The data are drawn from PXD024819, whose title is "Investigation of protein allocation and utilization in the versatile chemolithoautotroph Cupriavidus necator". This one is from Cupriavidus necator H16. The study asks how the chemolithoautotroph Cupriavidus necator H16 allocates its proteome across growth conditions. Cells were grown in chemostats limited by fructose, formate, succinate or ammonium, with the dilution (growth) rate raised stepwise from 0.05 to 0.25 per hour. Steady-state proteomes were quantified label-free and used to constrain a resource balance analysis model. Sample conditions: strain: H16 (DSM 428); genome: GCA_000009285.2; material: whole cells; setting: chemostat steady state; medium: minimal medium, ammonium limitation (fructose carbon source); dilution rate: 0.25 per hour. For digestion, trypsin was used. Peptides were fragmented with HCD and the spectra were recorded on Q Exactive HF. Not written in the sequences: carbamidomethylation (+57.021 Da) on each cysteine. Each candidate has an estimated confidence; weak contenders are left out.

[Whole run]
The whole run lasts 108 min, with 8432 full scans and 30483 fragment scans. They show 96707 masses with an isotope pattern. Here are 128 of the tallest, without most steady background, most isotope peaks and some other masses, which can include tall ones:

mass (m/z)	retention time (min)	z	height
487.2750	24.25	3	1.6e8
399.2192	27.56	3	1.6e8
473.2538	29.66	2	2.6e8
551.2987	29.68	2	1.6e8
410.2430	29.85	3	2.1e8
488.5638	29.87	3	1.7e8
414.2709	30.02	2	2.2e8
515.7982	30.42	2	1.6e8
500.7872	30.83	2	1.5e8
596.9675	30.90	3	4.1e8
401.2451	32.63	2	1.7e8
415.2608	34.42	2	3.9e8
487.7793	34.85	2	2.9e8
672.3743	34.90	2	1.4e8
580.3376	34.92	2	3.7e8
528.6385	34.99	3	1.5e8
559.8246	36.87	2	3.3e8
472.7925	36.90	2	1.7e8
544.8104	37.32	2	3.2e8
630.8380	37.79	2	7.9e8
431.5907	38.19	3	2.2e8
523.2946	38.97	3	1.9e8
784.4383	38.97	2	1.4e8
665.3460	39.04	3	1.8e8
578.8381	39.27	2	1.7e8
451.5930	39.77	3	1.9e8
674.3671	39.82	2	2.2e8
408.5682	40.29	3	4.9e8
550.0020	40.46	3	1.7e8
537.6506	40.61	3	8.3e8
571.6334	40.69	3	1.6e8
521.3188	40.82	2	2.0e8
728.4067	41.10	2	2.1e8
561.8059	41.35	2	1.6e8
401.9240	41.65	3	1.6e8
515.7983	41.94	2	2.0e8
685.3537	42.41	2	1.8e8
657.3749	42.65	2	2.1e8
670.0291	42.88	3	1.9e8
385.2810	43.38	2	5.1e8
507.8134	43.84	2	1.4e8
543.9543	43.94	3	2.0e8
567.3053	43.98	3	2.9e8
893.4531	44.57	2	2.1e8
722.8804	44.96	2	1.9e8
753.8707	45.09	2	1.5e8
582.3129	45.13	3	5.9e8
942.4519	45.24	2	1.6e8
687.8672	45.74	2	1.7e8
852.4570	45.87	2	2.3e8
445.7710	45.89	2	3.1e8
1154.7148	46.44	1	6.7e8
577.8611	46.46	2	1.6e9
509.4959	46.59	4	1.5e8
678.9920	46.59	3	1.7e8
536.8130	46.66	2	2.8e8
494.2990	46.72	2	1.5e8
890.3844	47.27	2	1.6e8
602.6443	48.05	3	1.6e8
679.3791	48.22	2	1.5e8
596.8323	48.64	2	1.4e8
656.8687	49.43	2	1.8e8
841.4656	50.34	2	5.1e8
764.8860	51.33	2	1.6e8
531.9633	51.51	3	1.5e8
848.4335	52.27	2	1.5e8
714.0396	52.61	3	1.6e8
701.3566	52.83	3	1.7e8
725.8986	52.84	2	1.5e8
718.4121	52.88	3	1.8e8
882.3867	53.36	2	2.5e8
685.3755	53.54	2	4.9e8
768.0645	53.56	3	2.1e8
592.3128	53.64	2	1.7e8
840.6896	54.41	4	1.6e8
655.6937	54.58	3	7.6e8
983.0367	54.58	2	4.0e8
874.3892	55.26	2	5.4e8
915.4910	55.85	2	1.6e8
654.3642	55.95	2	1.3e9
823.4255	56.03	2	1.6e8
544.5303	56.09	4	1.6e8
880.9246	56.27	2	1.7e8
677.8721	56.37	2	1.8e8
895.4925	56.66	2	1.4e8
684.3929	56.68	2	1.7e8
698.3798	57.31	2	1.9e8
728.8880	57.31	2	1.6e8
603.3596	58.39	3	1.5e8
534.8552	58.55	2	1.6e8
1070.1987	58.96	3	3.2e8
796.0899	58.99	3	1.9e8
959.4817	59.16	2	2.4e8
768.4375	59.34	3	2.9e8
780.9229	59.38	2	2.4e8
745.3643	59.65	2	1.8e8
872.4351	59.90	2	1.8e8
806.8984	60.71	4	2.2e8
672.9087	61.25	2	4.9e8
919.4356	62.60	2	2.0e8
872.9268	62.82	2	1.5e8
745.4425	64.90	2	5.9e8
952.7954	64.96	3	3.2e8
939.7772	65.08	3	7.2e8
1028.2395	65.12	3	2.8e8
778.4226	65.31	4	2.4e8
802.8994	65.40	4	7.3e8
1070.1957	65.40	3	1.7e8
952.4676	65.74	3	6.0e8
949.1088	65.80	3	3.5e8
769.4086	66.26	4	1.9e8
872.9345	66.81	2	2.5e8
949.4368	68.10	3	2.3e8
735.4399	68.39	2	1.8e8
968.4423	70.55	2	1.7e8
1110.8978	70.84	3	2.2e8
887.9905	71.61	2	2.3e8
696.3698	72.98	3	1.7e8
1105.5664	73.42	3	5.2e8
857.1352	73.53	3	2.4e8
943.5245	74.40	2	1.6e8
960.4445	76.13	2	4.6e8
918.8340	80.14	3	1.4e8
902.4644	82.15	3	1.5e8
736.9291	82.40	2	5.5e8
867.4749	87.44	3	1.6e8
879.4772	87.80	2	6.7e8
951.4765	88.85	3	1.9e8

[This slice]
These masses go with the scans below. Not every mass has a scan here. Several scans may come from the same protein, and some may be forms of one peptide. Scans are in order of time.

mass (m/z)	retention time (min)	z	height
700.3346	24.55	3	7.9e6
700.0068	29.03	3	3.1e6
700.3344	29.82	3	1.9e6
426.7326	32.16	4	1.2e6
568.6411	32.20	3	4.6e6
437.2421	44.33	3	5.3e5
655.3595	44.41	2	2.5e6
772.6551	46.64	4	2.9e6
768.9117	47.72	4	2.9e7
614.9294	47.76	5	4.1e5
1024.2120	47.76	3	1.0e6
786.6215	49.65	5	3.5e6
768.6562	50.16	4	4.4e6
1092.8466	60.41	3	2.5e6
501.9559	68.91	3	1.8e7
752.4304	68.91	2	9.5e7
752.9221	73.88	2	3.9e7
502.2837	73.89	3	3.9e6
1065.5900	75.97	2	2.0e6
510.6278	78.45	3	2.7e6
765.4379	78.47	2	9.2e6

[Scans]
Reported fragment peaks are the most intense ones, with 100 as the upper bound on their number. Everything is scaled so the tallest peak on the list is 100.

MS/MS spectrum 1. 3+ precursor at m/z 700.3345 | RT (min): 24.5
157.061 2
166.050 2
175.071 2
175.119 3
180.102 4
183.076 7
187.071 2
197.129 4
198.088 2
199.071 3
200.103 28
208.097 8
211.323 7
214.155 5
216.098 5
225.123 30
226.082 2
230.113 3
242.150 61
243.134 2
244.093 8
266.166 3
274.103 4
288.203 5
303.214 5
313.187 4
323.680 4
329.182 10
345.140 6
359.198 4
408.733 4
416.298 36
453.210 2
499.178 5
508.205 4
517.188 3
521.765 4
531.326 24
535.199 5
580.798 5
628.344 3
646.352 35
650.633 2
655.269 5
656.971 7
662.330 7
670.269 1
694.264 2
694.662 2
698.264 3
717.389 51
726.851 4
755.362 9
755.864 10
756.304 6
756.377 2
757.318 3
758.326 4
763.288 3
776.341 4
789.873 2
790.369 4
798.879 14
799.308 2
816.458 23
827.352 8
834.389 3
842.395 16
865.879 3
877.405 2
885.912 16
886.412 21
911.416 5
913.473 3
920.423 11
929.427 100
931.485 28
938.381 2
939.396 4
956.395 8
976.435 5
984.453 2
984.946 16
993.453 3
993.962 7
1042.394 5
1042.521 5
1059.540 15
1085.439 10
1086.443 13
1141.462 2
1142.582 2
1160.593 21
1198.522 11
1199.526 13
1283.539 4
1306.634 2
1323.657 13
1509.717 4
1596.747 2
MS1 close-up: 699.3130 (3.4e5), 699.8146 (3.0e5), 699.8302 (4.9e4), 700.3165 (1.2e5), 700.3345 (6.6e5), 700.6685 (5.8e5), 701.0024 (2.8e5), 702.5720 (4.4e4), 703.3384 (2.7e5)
Assignments:
303.214	y2
416.298	y3
531.326	y4
266.166	y4^2
646.352	y5
323.680	y5^2
717.389	y6
359.198	y6^2
816.458	y7
408.733	y7^2
931.485	y8
1059.540	y9
1160.593	y10
580.798	y10^2
1323.657	y11
662.330	y11^2
726.851	y12^2
1509.717	y13
755.362	y13^2
1596.747	y14
798.879	y14^2
842.395	y15^2
885.912	y16^2
929.427	y17^2
993.453	y18^2
242.150	b2
329.182	b3
776.341	b8
1283.539	b12
628.344	y5-18
913.473	y8-18
1042.521	y9-17
521.765	y9-17^2
1142.582	y10-18
1306.634	y11-17
789.873	y14-18^2
790.369	y14-17^2
877.405	y16-17^2
920.423	y17-18^2
984.453	y18-18^2
984.946	y18-17^2
225.123	b2-17
758.326	b8-18
214.155	a2
694.662	prec-17^3
157.061	internal SS-18
175.071	internal SS
187.071	internal GE
198.088	internal QS-18
216.098	internal QS
230.113	internal TQ
244.093	internal QD
274.103	internal SGE
345.140	internal TQD
508.205	internal YTQD
755.864	y13^2+i
886.412	y16^2+i
993.962	y18^2+i
Shortlist:
- LQSSSSGEYTQDVAN[Deamidated]DIRK: 99%

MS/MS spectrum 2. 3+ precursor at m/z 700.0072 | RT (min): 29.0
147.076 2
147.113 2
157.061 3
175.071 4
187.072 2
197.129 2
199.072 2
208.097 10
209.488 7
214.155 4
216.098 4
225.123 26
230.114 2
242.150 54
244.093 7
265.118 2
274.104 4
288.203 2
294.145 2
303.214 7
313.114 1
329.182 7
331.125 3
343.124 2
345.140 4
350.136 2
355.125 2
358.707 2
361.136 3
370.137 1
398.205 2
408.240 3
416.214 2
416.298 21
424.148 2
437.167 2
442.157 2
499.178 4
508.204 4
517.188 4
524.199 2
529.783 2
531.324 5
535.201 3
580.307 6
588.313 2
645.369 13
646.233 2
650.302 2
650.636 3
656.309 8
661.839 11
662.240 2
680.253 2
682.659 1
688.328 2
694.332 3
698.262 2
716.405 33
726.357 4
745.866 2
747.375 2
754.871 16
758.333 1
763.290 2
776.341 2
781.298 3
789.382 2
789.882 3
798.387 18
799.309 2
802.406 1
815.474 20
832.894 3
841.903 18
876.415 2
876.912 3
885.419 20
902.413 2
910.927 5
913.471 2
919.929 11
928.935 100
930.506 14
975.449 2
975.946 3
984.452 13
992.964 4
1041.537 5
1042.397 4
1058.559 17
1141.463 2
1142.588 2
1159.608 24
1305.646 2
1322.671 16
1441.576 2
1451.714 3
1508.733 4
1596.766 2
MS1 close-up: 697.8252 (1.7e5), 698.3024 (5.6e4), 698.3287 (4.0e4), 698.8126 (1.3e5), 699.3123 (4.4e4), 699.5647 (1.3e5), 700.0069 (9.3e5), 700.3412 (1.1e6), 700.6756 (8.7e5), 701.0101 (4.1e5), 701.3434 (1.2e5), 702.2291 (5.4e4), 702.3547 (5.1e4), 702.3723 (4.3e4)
Compared with scan 1, this peptide measures about 0.98 Da lighter. Recurring here: that scan's b2, b3, b8, y2, y3 and y4. Moved by the same mass, divided by the ion's charge: that scan's y5 to 645.369, y6 to 716.405, y6^2 to 358.707, y7 to 815.474, y7^2 to 408.240.
Assignments:
147.113	y1
303.214	y2
416.298	y3
531.324	y4
645.369	y5
716.405	y6
358.707	y6^2
815.474	y7
408.240	y7^2
930.506	y8
1058.559	y9
529.783	y9^2
1159.608	y10
580.307	y10^2
1322.671	y11
661.839	y11^2
1451.714	y12
726.357	y12^2
1508.733	y13
754.871	y13^2
798.387	y14^2
841.903	y15^2
885.419	y16^2
928.935	y17^2
992.964	y18^2
242.150	b2
329.182	b3
416.214	b4
776.341	b8
913.471	y8-17
1041.537	y9-17
1142.588	y10-17
1305.646	y11-17
745.866	y13-18^2
789.382	y14-18^2
832.894	y15-18^2
876.415	y16-18^2
876.912	y16-17^2
919.929	y17-18^2
984.452	y18-17^2
225.123	b2-17
398.205	b4-18
758.333	b8-18
214.155	a2
694.332	prec-17^3
147.076	internal SS-28
157.061	internal SS-18
175.071	internal SS
187.072	internal GE
216.098	internal QS
230.114	internal TQ
244.093	internal QD
265.118	internal YT
274.104	internal SGE
345.140	internal TQD
350.136	internal GEY
361.136	internal SSGE
437.167	internal SGEY
508.204	internal YTQD
789.882	y14-18^2+i
Shortlist:
- LQSSSSGEYTQDVANDIRK: 99%

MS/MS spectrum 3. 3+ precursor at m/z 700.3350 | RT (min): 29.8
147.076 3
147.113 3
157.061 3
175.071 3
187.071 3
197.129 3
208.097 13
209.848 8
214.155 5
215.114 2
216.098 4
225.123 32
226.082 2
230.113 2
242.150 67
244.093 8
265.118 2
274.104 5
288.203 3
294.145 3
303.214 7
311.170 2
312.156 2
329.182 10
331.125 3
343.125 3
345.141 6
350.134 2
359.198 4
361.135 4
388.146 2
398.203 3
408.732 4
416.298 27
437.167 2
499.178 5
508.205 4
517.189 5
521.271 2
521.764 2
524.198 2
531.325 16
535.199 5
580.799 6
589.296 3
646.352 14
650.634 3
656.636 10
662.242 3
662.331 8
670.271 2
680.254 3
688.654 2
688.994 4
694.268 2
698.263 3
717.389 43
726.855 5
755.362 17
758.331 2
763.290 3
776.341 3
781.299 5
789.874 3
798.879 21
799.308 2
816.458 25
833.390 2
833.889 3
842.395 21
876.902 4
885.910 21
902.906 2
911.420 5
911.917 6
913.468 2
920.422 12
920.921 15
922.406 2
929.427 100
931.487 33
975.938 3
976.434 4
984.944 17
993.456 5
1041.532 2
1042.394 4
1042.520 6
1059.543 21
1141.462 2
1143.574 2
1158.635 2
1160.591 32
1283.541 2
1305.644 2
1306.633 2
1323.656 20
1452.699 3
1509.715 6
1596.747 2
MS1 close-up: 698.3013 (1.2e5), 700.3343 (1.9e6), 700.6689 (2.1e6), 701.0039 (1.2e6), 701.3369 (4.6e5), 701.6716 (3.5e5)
The same precursor as scan 1, but 5 min later. The peaks in common include scan 1's y13, y13^2, y14, y14^2, y15^2, y16^2, y17^2 and y18^2.
Assignments:
147.113	y1
303.214	y2
416.298	y3
531.325	y4
646.352	y5
717.389	y6
359.198	y6^2
816.458	y7
408.732	y7^2
931.487	y8
1059.543	y9
1160.591	y10
580.799	y10^2
1323.656	y11
662.331	y11^2
1452.699	y12
726.855	y12^2
1509.715	y13
755.362	y13^2
1596.747	y14
798.879	y14^2
842.395	y15^2
885.910	y16^2
929.427	y17^2
993.456	y18^2
242.150	b2
329.182	b3
776.341	b8
1283.541	b12
913.468	y8-18
1041.532	y9-18
1042.520	y9-17
521.271	y9-18^2
521.764	y9-17^2
1143.574	y10-17
1305.644	y11-18
1306.633	y11-17
789.874	y14-18^2
833.390	y15-18^2
833.889	y15-17^2
876.902	y16-18^2
920.422	y17-18^2
920.921	y17-17^2
984.944	y18-17^2
225.123	b2-17
311.170	b3-18
312.156	b3-17
398.203	b4-18
758.331	b8-18
214.155	a2
147.076	internal SS-28
157.061	internal SS-18
175.071	internal SS
187.071	internal GE
216.098	internal QS
230.113	internal TQ
244.093	internal QD
265.118	internal YT
274.104	internal SGE
345.141	internal TQD
350.134	internal GEY
361.135	internal SSGE
437.167	internal SGEY
508.205	internal YTQD
Shortlist:
- LQSSSSGEYTQDVAN[Deamidated]DIRK: 99%

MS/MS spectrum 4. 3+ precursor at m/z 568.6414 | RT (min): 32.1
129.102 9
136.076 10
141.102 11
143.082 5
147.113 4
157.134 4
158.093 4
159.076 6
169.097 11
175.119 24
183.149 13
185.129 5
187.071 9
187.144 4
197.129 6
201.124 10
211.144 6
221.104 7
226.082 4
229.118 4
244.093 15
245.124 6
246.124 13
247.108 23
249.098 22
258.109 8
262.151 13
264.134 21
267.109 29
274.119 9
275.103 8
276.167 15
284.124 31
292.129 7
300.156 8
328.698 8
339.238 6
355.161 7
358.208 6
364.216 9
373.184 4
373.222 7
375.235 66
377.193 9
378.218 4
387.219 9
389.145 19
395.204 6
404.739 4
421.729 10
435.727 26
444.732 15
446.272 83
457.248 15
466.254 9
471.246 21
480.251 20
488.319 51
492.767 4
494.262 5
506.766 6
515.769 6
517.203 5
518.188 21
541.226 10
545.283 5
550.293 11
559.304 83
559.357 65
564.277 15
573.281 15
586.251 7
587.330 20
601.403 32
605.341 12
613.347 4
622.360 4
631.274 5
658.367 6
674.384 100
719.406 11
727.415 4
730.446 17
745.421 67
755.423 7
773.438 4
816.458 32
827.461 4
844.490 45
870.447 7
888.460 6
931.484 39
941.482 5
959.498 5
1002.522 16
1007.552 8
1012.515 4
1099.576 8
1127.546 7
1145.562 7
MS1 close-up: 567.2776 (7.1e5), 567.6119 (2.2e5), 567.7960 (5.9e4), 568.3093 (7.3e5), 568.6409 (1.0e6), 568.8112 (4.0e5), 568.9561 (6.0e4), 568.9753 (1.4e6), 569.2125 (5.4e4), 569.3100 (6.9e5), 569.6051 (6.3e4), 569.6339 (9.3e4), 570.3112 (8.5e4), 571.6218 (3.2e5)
Assignments:
175.119	y1
262.151	y2
375.235	y3
446.272	y4
559.357	y5
674.384	y6
745.421	y7
816.458	y8
931.484	y9
1002.522	y10
1099.576	y11
550.293	y11^2
719.406	y14^2
267.109	b2
395.204	b3
605.341	b5
773.438	b7
387.219	b7^2
888.460	b8
444.732	b8^2
959.498	b9
480.251	b9^2
515.769	b10^2
1145.562	b11
573.281	b11^2
158.093	y1-17
245.124	y2-17
358.208	y3-17
727.415	y7-18
249.098	b2-18
377.193	b3-18
587.330	b5-18
755.423	b7-18
378.218	b7-18^2
870.447	b8-18
435.727	b8-18^2
941.482	b9-18
471.246	b9-18^2
1012.515	b10-18
506.766	b10-18^2
1127.546	b11-18
564.277	b11-18^2
141.102	internal PA-28
143.082	internal AA
157.134	internal LA-28
159.076	internal AD-28
169.097	internal PA
183.149	internal PL-28
185.129	internal LA
187.071	internal AD
201.124	internal LS
211.144	internal PL
229.118	internal DL
258.109	internal ADA
284.124	internal PAD
300.156	internal ADL
339.238	internal KPL
355.161	internal PADA
494.262	internal PLPAD
541.226	internal PADAAD
Shortlist:
- EHKPLPADAADLALSR: 99%

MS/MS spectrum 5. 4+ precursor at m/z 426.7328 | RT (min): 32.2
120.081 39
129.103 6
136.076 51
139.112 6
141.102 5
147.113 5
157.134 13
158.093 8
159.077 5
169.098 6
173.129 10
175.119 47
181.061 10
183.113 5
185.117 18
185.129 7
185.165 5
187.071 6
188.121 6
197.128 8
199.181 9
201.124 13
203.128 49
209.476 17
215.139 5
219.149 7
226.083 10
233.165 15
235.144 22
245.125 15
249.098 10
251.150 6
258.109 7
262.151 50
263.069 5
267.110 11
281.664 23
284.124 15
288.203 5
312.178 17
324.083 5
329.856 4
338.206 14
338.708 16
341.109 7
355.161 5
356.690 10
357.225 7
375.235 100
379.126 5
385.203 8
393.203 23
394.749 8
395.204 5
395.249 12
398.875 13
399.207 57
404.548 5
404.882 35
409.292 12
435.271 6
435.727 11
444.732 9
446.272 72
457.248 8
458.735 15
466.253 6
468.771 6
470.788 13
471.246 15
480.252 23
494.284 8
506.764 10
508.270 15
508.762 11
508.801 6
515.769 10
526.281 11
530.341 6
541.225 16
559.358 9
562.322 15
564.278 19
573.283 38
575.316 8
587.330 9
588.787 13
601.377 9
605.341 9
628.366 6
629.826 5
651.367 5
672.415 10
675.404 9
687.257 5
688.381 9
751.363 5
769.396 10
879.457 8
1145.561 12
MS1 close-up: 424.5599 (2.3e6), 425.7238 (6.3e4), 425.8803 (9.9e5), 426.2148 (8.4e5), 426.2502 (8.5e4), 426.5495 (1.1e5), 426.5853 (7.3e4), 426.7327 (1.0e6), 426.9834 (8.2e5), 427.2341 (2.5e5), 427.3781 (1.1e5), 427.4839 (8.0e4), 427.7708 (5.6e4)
Same neutral mass as scan 4, at another charge and at about the same time. The peaks in common include that scan's b10^2, b11, b11^2, y1, y2, y3, y4 and y5.
Assignments:
175.119	y1
262.151	y2
375.235	y3
188.121	y3^2
446.272	y4
559.358	y5
267.110	b2
395.204	b3
605.341	b5
444.732	b8^2
480.252	b9^2
515.769	b10^2
1145.561	b11
573.283	b11^2
629.826	b12^2
158.093	y1-17
245.125	y2-17
357.225	y3-18
249.098	b2-18
587.330	b5-18
435.727	b8-18^2
471.246	b9-18^2
506.764	b10-18^2
564.278	b11-18^2
258.109	internal ADA
284.124	internal PAD
355.161	internal PADA
541.225	internal PADAAD
Shortlist:
- EHKPLPADAADLALSR: 99%

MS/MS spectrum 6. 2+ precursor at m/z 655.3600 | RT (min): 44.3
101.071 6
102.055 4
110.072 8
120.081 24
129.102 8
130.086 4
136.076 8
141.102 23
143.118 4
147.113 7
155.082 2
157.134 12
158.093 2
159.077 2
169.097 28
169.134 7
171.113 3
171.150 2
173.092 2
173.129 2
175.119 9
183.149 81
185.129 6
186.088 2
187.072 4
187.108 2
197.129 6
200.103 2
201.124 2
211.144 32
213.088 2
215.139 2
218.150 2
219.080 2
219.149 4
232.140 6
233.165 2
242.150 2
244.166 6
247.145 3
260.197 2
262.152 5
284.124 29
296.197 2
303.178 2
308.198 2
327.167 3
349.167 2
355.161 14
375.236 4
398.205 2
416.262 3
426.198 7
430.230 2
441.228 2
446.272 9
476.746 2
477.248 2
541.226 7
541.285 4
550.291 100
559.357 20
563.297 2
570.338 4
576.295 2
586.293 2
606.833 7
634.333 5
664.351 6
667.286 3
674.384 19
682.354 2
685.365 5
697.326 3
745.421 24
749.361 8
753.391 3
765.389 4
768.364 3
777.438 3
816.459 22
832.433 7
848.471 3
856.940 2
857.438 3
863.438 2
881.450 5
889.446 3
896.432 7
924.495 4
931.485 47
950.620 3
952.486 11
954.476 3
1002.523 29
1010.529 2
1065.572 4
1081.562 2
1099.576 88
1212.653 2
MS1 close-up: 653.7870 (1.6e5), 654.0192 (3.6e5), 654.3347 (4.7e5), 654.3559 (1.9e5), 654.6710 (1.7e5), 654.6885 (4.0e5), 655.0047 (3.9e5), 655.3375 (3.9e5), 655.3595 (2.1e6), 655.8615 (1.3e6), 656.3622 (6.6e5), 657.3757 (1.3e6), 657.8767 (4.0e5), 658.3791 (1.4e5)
Relative to scan 5, this peptide measures about 394.20 Da lighter. The peaks in common include that scan's y1, y2, y3, y4 and y5. Shifted by that mass: scan 5's b5 to 211.144 (b2 here).
Assignments:
175.119	y1
262.152	y2
375.236	y3
446.272	y4
559.357	y5
674.384	y6
745.421	y7
816.459	y8
931.485	y9
1002.523	y10
1099.576	y11
550.291	y11^2
1212.653	y12
606.833	y12^2
211.144	b2
308.198	b3
158.093	y1-17
1081.562	y11-18
541.285	y11-18^2
183.149	a2
141.102	internal PA-28
157.134	internal LA-28
159.077	internal AD-28
169.097	internal PA
173.129	internal LS-28
185.129	internal LA
187.072	internal AD
201.124	internal LS
284.124	internal PAD
355.161	internal PADA
426.198	internal PADAA
541.226	internal PADAAD
Shortlist:
- PLPADAADLALSR: 99%

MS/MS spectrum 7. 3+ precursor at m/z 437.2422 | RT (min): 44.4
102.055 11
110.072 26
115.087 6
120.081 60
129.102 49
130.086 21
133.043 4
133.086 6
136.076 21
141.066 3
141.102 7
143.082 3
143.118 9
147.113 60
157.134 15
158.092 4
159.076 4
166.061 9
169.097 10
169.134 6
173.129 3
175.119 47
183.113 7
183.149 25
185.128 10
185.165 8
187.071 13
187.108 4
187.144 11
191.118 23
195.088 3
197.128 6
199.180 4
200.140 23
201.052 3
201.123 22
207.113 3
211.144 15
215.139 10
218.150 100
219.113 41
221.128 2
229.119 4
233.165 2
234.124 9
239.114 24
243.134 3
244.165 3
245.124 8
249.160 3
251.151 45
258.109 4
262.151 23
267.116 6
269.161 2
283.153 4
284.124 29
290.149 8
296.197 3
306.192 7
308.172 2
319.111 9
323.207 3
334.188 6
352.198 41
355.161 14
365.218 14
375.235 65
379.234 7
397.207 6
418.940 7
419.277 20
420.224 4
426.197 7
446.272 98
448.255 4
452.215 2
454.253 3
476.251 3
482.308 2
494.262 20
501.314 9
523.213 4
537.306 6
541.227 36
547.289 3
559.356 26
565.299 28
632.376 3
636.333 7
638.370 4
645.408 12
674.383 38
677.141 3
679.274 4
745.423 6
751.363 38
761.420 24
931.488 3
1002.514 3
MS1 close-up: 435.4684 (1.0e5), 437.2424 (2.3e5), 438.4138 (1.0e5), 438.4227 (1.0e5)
The same neutral mass as scan 6, in a different charge state and at about the same time. Shared peaks include that scan's y2, y3, y4, y5, y6, y7, y9 and y10.
Assignments:
175.119	y1
262.151	y2
375.235	y3
446.272	y4
559.356	y5
674.383	y6
745.423	y7
931.488	y9
1002.514	y10
211.144	b2
379.234	b4
494.262	b5
565.299	b6
636.333	b7
751.363	b8
158.092	y1-17
245.124	y2-17
476.251	b5-18
547.289	b6-18
183.149	a2
537.306	a6
258.109	internal ADA
284.124	internal PAD
355.161	internal PADA
397.207	internal LPAD
426.197	internal PADAA
541.227	internal PADAAD
Shortlist:
- PLPADAADLALSR: 99%

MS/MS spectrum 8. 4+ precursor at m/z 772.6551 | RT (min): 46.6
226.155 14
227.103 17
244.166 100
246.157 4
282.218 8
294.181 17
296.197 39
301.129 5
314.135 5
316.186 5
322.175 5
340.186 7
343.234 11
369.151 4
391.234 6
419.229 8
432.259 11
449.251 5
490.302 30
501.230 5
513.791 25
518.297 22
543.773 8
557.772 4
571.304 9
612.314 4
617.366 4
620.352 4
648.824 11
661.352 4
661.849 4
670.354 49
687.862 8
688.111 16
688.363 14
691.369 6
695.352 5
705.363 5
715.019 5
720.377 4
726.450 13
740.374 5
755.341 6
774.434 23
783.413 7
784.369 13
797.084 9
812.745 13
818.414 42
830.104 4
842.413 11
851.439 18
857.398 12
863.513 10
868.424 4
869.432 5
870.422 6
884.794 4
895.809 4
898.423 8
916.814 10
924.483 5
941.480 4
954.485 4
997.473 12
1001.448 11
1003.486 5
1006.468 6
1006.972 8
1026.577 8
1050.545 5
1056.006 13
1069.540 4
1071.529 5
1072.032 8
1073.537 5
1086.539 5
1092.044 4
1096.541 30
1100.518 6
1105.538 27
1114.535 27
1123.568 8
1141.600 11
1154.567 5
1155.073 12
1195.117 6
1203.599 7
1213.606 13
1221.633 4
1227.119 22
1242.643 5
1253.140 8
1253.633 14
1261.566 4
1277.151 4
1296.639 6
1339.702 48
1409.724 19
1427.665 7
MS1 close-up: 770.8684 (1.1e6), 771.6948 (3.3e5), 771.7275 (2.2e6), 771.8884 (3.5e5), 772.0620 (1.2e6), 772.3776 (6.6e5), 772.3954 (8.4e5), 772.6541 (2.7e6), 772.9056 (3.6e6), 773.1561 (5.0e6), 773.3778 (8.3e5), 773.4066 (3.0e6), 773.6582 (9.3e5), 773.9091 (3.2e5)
Assignments:
244.166	y2
343.234	y3
726.450	y7
863.513	y8
432.259	y8^2
1026.577	y9
513.791	y9^2
1141.600	y10
571.304	y10^2
1242.643	y11
1339.702	y12
670.354	y12^2
1071.529	y19^2
1227.119	y22^2
851.439	y23^3
916.814	y25^3
687.862	y25^4
227.103	b2
340.186	b3
818.414	b15^2
226.155	y2-18
661.352	y12-18^2
1195.117	y22-64^2
322.175	b3-18
419.229	b4-18
518.297	b5-18
617.366	b6-18
296.197	internal PVV
301.129	internal HY
314.135	internal PTN[Deamidated]
449.251	internal PTIH
612.314	internal PTIHY
740.374	internal PTIHYQ
661.849	y12-18^2+i
688.111	y25^4+i
688.363	y25^4+2i
1072.032	y19^2+i
Shortlist:
- EPIPVVPTIHYQM[Oxidation]GGIPTN[Deamidated]YHGQVVVPK: 99%

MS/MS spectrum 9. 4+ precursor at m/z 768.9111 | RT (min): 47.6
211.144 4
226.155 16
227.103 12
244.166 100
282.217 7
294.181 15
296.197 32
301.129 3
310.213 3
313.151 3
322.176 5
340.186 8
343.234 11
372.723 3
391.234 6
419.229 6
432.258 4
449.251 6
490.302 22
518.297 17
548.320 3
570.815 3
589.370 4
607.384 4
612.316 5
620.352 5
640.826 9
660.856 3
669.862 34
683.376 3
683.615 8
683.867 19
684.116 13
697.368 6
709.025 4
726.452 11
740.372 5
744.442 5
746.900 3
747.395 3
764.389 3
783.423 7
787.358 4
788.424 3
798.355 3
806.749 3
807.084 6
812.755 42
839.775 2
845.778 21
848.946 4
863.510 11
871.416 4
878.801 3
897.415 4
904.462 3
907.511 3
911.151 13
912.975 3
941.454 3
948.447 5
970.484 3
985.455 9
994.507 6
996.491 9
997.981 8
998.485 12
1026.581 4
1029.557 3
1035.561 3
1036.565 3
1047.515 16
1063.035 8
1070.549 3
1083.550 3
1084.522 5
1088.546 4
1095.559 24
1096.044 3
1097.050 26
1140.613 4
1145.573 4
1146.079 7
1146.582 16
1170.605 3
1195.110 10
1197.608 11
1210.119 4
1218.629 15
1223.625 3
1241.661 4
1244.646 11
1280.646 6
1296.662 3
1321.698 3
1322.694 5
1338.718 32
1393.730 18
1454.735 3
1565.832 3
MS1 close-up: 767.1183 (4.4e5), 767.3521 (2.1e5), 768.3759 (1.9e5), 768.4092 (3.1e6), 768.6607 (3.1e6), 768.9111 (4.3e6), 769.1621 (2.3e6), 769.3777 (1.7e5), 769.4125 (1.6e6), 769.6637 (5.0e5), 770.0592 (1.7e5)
Assignments:
244.166	y2
343.234	y3
726.452	y7
863.510	y8
432.258	y8^2
1026.581	y9
1140.613	y10
570.815	y10^2
1241.661	y11
1338.718	y12
669.862	y12^2
1565.832	y15
783.423	y15^2
848.946	y16^2
912.975	y17^2
994.507	y18^2
1063.035	y19^2
709.025	y19^3
1218.629	y22^2
812.755	y22^3
845.778	y23^3
878.801	y24^3
911.151	y25^3
683.615	y25^4
227.103	b2
340.186	b3
226.155	y2-18
1321.698	y12-17
660.856	y12-18^2
904.462	y17-17^2
1210.119	y22-17^2
322.176	b3-18
419.229	b4-18
518.297	b5-18
1095.559	b20-18^2
1096.044	b20-17^2
211.144	internal PI
296.197	internal PVV
301.129	internal HY
310.213	internal IPV
313.151	internal PTN
449.251	internal PTIH
607.384	internal PVVPTI
612.316	internal PTIHY
740.372	internal PTIHYQ
683.867	y25^4+i
684.116	y25^4+2i
1322.694	y12-17+i
Shortlist:
- EPIPVVPTIHYQMGGIPTNYHGQVVVPK as its M+2 isotope: 99%

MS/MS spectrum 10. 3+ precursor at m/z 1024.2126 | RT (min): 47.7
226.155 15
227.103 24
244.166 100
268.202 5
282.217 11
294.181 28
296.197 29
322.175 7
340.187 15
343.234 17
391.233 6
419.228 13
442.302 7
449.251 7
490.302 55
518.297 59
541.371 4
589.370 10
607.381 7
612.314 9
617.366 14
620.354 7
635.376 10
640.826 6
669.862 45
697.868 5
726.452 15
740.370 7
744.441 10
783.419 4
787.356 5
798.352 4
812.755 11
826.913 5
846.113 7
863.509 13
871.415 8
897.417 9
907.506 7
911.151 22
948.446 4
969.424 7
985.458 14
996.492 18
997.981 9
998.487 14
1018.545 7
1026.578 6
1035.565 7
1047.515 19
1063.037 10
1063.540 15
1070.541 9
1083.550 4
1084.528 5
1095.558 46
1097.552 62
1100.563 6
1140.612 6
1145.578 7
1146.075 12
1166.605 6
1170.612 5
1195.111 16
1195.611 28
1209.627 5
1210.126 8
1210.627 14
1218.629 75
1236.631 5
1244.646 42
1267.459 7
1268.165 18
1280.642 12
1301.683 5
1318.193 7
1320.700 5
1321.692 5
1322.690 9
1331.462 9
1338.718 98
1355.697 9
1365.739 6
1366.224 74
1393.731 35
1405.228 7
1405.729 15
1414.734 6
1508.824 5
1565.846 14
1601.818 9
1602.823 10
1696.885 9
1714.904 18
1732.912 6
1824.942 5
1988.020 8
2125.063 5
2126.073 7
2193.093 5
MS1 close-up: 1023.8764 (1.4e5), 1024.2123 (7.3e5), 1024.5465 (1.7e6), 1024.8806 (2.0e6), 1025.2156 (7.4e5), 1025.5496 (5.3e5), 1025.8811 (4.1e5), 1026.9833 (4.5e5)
Against scan 8, this peptide measures about 16.98 Da lighter. Shared peaks include that scan's b2, b3, y2, y3, y7, y8 and y9. Shifted by that mass, divided by the ion's charge: scan 8's y19^2 to 1063.037, y22^2 to 1218.629, y25^3 to 911.151.
Assignments:
244.166	y2
343.234	y3
442.302	y4
541.371	y5
726.452	y7
863.509	y8
1026.578	y9
1140.612	y10
1338.718	y12
669.862	y12^2
1508.824	y14
1565.846	y15
783.419	y15^2
1696.885	y16
1824.942	y17
1988.020	y18
2125.063	y19
1063.037	y19^2
1218.629	y22^2
1268.165	y23^2
1366.224	y25^2
911.151	y25^3
227.103	b2
340.187	b3
635.376	b6
1732.912	b16
226.155	y2-18
1320.700	y12-18
1321.692	y12-17
1209.627	y22-18^2
1210.126	y22-17^2
322.175	b3-18
419.228	b4-18
518.297	b5-18
617.366	b6-18
1601.818	b15-18
1714.904	b16-18
1095.558	b20-18^2
1355.697	b25-18^2
1405.228	b26-18^2
1405.729	b26-17^2
607.381	a6
1018.545	prec-17^3
296.197	internal PVV
449.251	internal PTIH
612.314	internal PTIHY
740.370	internal PTIHYQ
1063.540	y19^2+i
1210.627	y22-17^2+i
1322.690	y12-17+i
1602.823	b15-18+i
2126.073	y19+i
Shortlist:
- EPIPVVPTIHYQMGGIPTNYHGQVVVPK: 99%

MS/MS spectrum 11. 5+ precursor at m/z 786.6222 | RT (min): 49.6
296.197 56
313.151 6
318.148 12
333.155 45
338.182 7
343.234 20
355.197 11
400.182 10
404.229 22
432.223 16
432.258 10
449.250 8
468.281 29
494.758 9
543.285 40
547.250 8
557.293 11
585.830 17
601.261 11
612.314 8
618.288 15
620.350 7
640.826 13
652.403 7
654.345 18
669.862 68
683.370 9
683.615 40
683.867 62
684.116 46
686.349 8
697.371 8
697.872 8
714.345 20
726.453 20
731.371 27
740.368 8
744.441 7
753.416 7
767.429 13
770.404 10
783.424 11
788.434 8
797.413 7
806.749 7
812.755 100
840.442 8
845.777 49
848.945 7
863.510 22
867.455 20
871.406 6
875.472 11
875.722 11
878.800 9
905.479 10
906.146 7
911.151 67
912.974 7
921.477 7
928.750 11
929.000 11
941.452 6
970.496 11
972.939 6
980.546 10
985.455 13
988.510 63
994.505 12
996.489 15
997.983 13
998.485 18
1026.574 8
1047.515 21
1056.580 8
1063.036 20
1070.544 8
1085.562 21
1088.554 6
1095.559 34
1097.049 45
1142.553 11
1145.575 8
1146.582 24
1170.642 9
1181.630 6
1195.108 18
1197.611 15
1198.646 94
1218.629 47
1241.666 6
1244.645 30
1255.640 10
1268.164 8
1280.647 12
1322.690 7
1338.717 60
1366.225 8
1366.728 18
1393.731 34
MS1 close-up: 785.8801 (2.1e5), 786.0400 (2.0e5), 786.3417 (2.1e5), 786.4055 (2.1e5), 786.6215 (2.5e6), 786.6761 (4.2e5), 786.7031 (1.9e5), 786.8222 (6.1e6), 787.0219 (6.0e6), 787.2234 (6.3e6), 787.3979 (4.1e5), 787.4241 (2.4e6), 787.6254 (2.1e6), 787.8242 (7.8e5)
Relative to scan 10, the neutral mass is about 858.46 Da heavier. Recurring here: scan 10's y12, y12^2, y15^2, y19^2, y22^2, y23^2, y25^2 and y25^3. Moved by the same mass: scan 10's b2 to 1085.562 (b10 here), b3 to 1198.646 (b11 here).
Assignments:
343.234	y3
726.453	y7
863.510	y8
432.258	y8^2
1026.574	y9
1241.666	y11
1338.717	y12
669.862	y12^2
783.424	y15^2
848.945	y16^2
912.974	y17^2
994.505	y18^2
1063.036	y19^2
1218.629	y22^2
812.755	y22^3
1268.164	y23^2
845.777	y23^3
878.800	y24^3
1366.225	y25^2
911.151	y25^3
333.155	b3
432.223	b4
547.250	b5
618.288	b6
731.371	b7
988.510	b9
494.758	b9^2
1085.562	b10
543.285	b10^2
1198.646	b11
652.403	y6-17
601.261	b6-17
714.345	b7-17
970.496	b9-18
1181.630	b11-17
404.229	a4
296.197	internal PVV
313.151	internal PTN
355.197	internal KEP
400.182	internal ANVD
449.250	internal PTIH
468.281	internal IKEP
612.314	internal PTIHY
740.368	internal PTIHYQ
1366.728	y25^2+i
Shortlist:
- FANVDAIKEPIPVVPTIHYQMGGIPTNYHGQVVVPK: 99%

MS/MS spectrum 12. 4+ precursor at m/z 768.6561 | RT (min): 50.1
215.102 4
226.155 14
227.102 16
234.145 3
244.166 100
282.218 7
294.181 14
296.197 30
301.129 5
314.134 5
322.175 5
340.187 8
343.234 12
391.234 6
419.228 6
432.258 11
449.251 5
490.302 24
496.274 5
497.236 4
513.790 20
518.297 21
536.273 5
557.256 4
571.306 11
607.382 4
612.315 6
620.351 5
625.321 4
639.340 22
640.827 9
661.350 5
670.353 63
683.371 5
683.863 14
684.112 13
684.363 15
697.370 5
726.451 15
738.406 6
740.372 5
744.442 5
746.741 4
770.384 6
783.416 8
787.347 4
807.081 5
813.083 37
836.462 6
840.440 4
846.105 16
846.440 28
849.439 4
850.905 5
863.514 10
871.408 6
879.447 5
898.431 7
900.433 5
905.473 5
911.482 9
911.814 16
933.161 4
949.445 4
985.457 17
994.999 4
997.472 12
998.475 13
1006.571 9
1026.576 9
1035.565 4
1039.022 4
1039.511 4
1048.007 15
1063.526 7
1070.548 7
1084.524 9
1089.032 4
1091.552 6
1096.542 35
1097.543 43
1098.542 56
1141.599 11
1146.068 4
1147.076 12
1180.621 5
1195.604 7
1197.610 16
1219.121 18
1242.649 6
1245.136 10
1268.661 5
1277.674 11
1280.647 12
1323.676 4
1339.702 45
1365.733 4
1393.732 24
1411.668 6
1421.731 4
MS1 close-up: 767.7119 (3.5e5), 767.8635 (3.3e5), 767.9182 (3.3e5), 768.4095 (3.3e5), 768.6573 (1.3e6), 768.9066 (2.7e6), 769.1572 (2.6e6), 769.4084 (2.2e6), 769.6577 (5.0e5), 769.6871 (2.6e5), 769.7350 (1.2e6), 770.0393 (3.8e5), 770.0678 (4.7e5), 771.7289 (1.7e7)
Compared with scan 10, the neutral mass is about 0.98 Da heavier. Shared peaks include that scan's b2, b3, y2, y3, y7, y8 and y9. Shifted by that mass, divided by the ion's charge: scan 10's y10 to 1141.599, y12 to 1339.702, y12^2 to 670.353, y19^2 to 1063.526, y22^2 to 1219.121.
Assignments:
244.166	y2
343.234	y3
726.451	y7
863.514	y8
432.258	y8^2
1026.576	y9
513.790	y9^2
1141.599	y10
571.306	y10^2
1242.649	y11
1339.702	y12
670.353	y12^2
849.439	y16^2
994.999	y18^2
1063.526	y19^2
1219.121	y22^2
813.083	y22^3
1268.661	y23^2
846.105	y23^3
911.482	y25^3
683.863	y25^4
227.102	b2
340.187	b3
226.155	y2-18
661.350	y12-18^2
840.440	y16-18^2
322.175	b3-18
419.228	b4-18
518.297	b5-18
1096.542	b20-17^2
296.197	internal PVV
301.129	internal HY
314.134	internal PTN[Deamidated]
449.251	internal PTIH
607.382	internal PVVPTI
612.315	internal PTIHY
740.372	internal PTIHYQ
684.112	y25^4+i
684.363	y25^4+2i
846.440	y23^3+i
911.814	y25^3+i
Shortlist:
- EPIPVVPTIHYQMGGIPTN[Deamidated]YHGQVVVPK: 99%

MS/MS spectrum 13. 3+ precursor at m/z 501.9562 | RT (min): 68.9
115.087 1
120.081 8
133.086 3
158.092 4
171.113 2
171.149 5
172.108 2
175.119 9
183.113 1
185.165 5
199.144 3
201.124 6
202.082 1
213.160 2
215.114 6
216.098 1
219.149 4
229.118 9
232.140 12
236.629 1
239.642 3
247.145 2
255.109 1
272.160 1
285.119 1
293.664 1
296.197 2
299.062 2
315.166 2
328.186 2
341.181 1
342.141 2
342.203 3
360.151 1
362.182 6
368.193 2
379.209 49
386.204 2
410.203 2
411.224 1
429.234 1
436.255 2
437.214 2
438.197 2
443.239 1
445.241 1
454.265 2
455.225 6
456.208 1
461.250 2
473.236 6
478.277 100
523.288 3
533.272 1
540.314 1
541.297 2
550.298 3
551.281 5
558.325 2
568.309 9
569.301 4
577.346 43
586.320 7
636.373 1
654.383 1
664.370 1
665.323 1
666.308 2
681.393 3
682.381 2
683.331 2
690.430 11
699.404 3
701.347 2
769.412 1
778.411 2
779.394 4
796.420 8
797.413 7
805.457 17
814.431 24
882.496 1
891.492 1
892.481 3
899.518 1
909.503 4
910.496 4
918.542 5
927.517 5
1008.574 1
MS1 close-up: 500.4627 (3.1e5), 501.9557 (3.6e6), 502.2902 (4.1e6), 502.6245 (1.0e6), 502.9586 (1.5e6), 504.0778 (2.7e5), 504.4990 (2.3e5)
Assignments:
175.119	y1
232.140	y2
379.209	y3
478.277	y4
239.642	y4^2
577.346	y5
690.430	y6
805.457	y7
918.542	y8
171.113	b2
272.160	b3
386.204	b4
473.236	b5
586.320	b6
699.404	b7
814.431	b8
927.517	b9
158.092	y1-17
215.114	y2-17
362.182	y3-17
461.250	y4-17
368.193	b4-18
455.225	b5-18
456.208	b5-17
568.309	b6-18
681.393	b7-18
682.381	b7-17
796.420	b8-18
909.503	b9-18
910.496	b9-17
1008.574	b10-18
445.241	a5
558.325	a6
899.518	a9
171.149	internal VV-28
183.113	internal SL-18
185.165	internal LV-28
199.144	internal VV
201.124	internal SL
202.082	internal NS
213.160	internal LV
216.098	internal TN
219.149	internal VF-28
229.118	internal LD
247.145	internal VF
315.166	internal NSL
328.186	internal DLV
342.203	internal LLD
360.151	internal GTNS
429.234	internal SLLD
120.081	imm(F)
Shortlist:
- LGTNSLLDLVVFGR: 99%

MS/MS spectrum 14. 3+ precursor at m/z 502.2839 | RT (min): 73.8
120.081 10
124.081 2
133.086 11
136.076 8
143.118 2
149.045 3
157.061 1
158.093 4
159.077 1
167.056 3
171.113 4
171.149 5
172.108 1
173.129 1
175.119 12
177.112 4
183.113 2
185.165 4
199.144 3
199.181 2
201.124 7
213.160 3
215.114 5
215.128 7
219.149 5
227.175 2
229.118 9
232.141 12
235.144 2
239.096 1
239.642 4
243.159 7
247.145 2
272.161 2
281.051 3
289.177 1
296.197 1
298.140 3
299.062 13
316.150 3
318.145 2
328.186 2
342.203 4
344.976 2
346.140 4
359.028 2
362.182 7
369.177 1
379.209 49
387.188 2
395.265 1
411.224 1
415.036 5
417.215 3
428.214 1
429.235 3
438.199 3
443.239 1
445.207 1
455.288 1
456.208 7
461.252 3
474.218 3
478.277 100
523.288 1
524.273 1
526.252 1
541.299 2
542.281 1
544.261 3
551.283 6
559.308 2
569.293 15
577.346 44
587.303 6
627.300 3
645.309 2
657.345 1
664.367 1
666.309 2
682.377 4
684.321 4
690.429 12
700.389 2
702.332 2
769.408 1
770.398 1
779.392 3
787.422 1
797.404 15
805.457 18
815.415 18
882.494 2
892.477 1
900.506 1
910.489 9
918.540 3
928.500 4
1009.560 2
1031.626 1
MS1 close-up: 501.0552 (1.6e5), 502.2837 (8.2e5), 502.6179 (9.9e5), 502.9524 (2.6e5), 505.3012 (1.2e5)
Against scan 13, this peptide measures about 0.98 Da heavier. Recurring here: that scan's y2, y3, y4, y4^2, y5, y6, y7 and y8. Moved by the same mass: that scan's b4 to 387.188, b5 to 474.218, b6 to 587.303, b7 to 700.389, b8 to 815.415.
Assignments:
175.119	y1
232.141	y2
379.209	y3
478.277	y4
239.642	y4^2
577.346	y5
289.177	y5^2
690.429	y6
805.457	y7
918.540	y8
1031.626	y9
171.113	b2
272.161	b3
387.188	b4
474.218	b5
587.303	b6
700.389	b7
815.415	b8
928.500	b9
158.093	y1-17
215.114	y2-17
362.182	y3-17
461.252	y4-17
369.177	b4-18
456.208	b5-18
569.293	b6-18
682.377	b7-18
797.404	b8-18
910.489	b9-18
1009.560	b10-18
143.118	a2
559.308	a6
787.422	a8
900.506	a9
159.077	internal GT
171.149	internal VV-28
173.129	internal SL-28
183.113	internal SL-18
185.165	internal LV-28
199.144	internal VV
199.181	internal LL-28
201.124	internal SL
213.160	internal LV
219.149	internal VF-28
227.175	internal LL
229.118	internal LD
247.145	internal VF
298.140	internal N[Deamidated]SL-18
316.150	internal N[Deamidated]SL
328.186	internal DLV
342.203	internal LLD
429.235	internal N[Deamidated]SLL
455.288	internal LLDL
120.081	imm(F)
Shortlist:
- LGTN[Deamidated]SLLDLVVFGR: 99%

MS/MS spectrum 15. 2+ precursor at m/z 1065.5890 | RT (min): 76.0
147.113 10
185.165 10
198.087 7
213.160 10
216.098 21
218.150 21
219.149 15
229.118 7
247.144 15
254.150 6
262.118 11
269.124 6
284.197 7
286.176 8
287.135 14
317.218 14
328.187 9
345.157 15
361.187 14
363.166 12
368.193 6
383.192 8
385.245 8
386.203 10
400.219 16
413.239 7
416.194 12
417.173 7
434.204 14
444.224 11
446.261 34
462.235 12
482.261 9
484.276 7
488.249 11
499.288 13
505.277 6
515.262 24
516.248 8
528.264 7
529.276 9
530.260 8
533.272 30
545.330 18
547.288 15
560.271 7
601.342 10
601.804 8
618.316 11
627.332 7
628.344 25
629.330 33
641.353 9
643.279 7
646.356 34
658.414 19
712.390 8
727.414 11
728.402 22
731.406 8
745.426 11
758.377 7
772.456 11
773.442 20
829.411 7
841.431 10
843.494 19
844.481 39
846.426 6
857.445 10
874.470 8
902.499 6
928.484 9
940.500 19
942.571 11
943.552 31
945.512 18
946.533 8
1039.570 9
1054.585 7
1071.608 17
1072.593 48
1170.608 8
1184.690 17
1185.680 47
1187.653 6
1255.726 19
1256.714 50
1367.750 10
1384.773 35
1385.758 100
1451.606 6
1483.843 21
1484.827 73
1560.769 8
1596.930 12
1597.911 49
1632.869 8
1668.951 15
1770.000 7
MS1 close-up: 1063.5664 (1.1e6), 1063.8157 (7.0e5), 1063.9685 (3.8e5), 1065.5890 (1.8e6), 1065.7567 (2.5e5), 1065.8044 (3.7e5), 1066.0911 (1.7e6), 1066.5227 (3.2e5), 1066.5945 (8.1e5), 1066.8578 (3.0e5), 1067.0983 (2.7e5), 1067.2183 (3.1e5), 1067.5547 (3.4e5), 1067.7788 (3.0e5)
Assignments:
147.113	y1
218.150	y2
317.218	y3
446.261	y4
545.330	y5
658.414	y6
773.442	y7
844.481	y8
943.552	y9
1072.593	y10
1185.680	y11
1256.714	y12
1385.758	y13
1484.827	y14
1597.911	y15
1668.951	y16
1770.000	y17
247.144	b2
361.187	b3
462.235	b4
533.272	b5
646.356	b6
745.426	b7
874.470	b8
945.512	b9
1187.653	b11
1054.585	y10-18
1367.750	y13-18
444.224	b4-18
515.262	b5-18
516.248	b5-17
628.344	b6-18
629.330	b6-17
727.414	b7-18
728.402	b7-17
857.445	b8-17
928.484	b9-17
1170.608	b11-17
219.149	a2
505.277	a5
185.165	internal LV-28
198.087	internal NT-18
213.160	internal LV
216.098	internal NT
229.118	internal VE
262.118	internal FN
269.124	internal NTA-18
284.197	internal ALV
286.176	internal TAL
287.135	internal NTA
328.187	internal N[Deamidated]LV
345.157	internal FNT-18
363.166	internal FNT
385.245	internal TALV
400.219	internal NTAL
413.239	internal ALVE
434.204	internal FNTA
Shortlist:
- VFNTALVEALEVAN[Deamidated]LVEVAK: 98%

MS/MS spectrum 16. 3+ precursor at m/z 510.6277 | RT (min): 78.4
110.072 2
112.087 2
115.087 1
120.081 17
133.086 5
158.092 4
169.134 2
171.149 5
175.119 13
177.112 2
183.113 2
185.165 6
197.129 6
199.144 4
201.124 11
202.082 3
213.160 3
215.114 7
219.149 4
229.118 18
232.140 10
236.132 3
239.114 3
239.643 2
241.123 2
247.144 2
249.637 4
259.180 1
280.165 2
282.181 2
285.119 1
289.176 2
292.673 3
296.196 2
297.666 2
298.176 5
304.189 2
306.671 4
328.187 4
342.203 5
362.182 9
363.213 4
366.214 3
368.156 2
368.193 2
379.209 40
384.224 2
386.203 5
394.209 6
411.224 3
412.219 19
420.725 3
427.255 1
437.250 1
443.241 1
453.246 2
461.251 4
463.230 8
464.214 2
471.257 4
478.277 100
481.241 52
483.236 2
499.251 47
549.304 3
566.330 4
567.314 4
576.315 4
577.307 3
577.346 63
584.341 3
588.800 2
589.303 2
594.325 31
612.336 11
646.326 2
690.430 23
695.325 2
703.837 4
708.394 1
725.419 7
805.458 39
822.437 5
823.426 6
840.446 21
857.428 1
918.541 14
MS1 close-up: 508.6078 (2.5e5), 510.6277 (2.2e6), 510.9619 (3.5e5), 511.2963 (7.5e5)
Against scan 13, the neutral mass is about 26.01 Da heavier. Recurring here: that scan's y2, y3, y4, y4^2, y5, y6, y7 and y8. Moved by the same mass: scan 13's b2 to 197.129, b3 to 298.176, b4 to 412.219, b5 to 499.251, b6 to 612.336.
Assignments:
175.119	y1
232.140	y2
379.209	y3
478.277	y4
239.643	y4^2
577.346	y5
289.176	y5^2
690.430	y6
805.458	y7
918.541	y8
197.129	b2
298.176	b3
412.219	b4
499.251	b5
612.336	b6
725.419	b7
840.446	b8
158.092	y1-17
215.114	y2-17
362.182	y3-17
461.251	y4-17
280.165	b3-18
394.209	b4-18
481.241	b5-18
594.325	b6-18
708.394	b7-17
822.437	b8-18
823.426	b8-17
169.134	a2
384.224	a4
471.257	a5
584.341	a6
171.149	internal VV-28
183.113	internal SL-18
185.165	internal LV-28
199.144	internal VV
201.124	internal SL
202.082	internal NS
213.160	internal LV
219.149	internal VF-28
229.118	internal LD
247.144	internal VF
328.187	internal DLV
342.203	internal LLD
427.255	internal DLVV
112.087	imm(R-17)
120.081	imm(F)
Shortlist:
- [Delta:H(2)C(2)]-LGTNSLLDLVVFGR: 90%

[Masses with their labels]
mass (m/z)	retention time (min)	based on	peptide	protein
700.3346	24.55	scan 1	LQSSSSGEYTQDVAN[Deamidated]DIRK	sdhA
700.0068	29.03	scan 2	LQSSSSGEYTQDVANDIRK	sdhA
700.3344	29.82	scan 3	LQSSSSGEYTQDVAN[Deamidated]DIRK	sdhA
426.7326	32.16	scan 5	EHKPLPADAADLALSR	sdhA
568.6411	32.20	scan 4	EHKPLPADAADLALSR	sdhA
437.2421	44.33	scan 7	PLPADAADLALSR	sdhA
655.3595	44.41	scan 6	PLPADAADLALSR	sdhA
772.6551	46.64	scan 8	EPIPVVPTIHYQM[Oxidation]GGIPTN[Deamidated]YHGQVVVPK	sdhA
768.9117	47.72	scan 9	EPIPVVPTIHYQMGGIPTNYHGQVVVPK as its M+2 isotope	sdhA
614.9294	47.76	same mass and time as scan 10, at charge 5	EPIPVVPTIHYQMGGIPTNYHGQVVVPK	sdhA
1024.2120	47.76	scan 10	EPIPVVPTIHYQMGGIPTNYHGQVVVPK	sdhA
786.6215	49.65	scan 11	FANVDAIKEPIPVVPTIHYQMGGIPTNYHGQVVVPK	sdhA
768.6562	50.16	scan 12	EPIPVVPTIHYQMGGIPTN[Deamidated]YHGQVVVPK	sdhA
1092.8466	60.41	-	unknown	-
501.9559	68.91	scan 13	LGTNSLLDLVVFGR	sdhA
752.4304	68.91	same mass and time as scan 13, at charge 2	LGTNSLLDLVVFGR	sdhA
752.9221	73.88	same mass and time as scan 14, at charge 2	LGTN[Deamidated]SLLDLVVFGR	sdhA
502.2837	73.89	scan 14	LGTN[Deamidated]SLLDLVVFGR	sdhA
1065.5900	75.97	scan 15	VFNTALVEALEVAN[Deamidated]LVEVAK	sdhA
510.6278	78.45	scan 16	[Delta:H(2)C(2)]-LGTNSLLDLVVFGR	sdhA
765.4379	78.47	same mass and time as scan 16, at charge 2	[Delta:H(2)C(2)]-LGTNSLLDLVVFGR	sdhA

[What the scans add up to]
- Scans 1, 2, 3, 4, 5, 6, 7, 8, 9, 10, 11, 12, 13, 14, 15 and 16: 7 peptides of Succinate dehydrogenase flavoprotein subunit (sdhA, Q0K8F9). These scans cover residues 341-376, 404-417, 432-447, 451-469 and 509-528 of its 592 residues.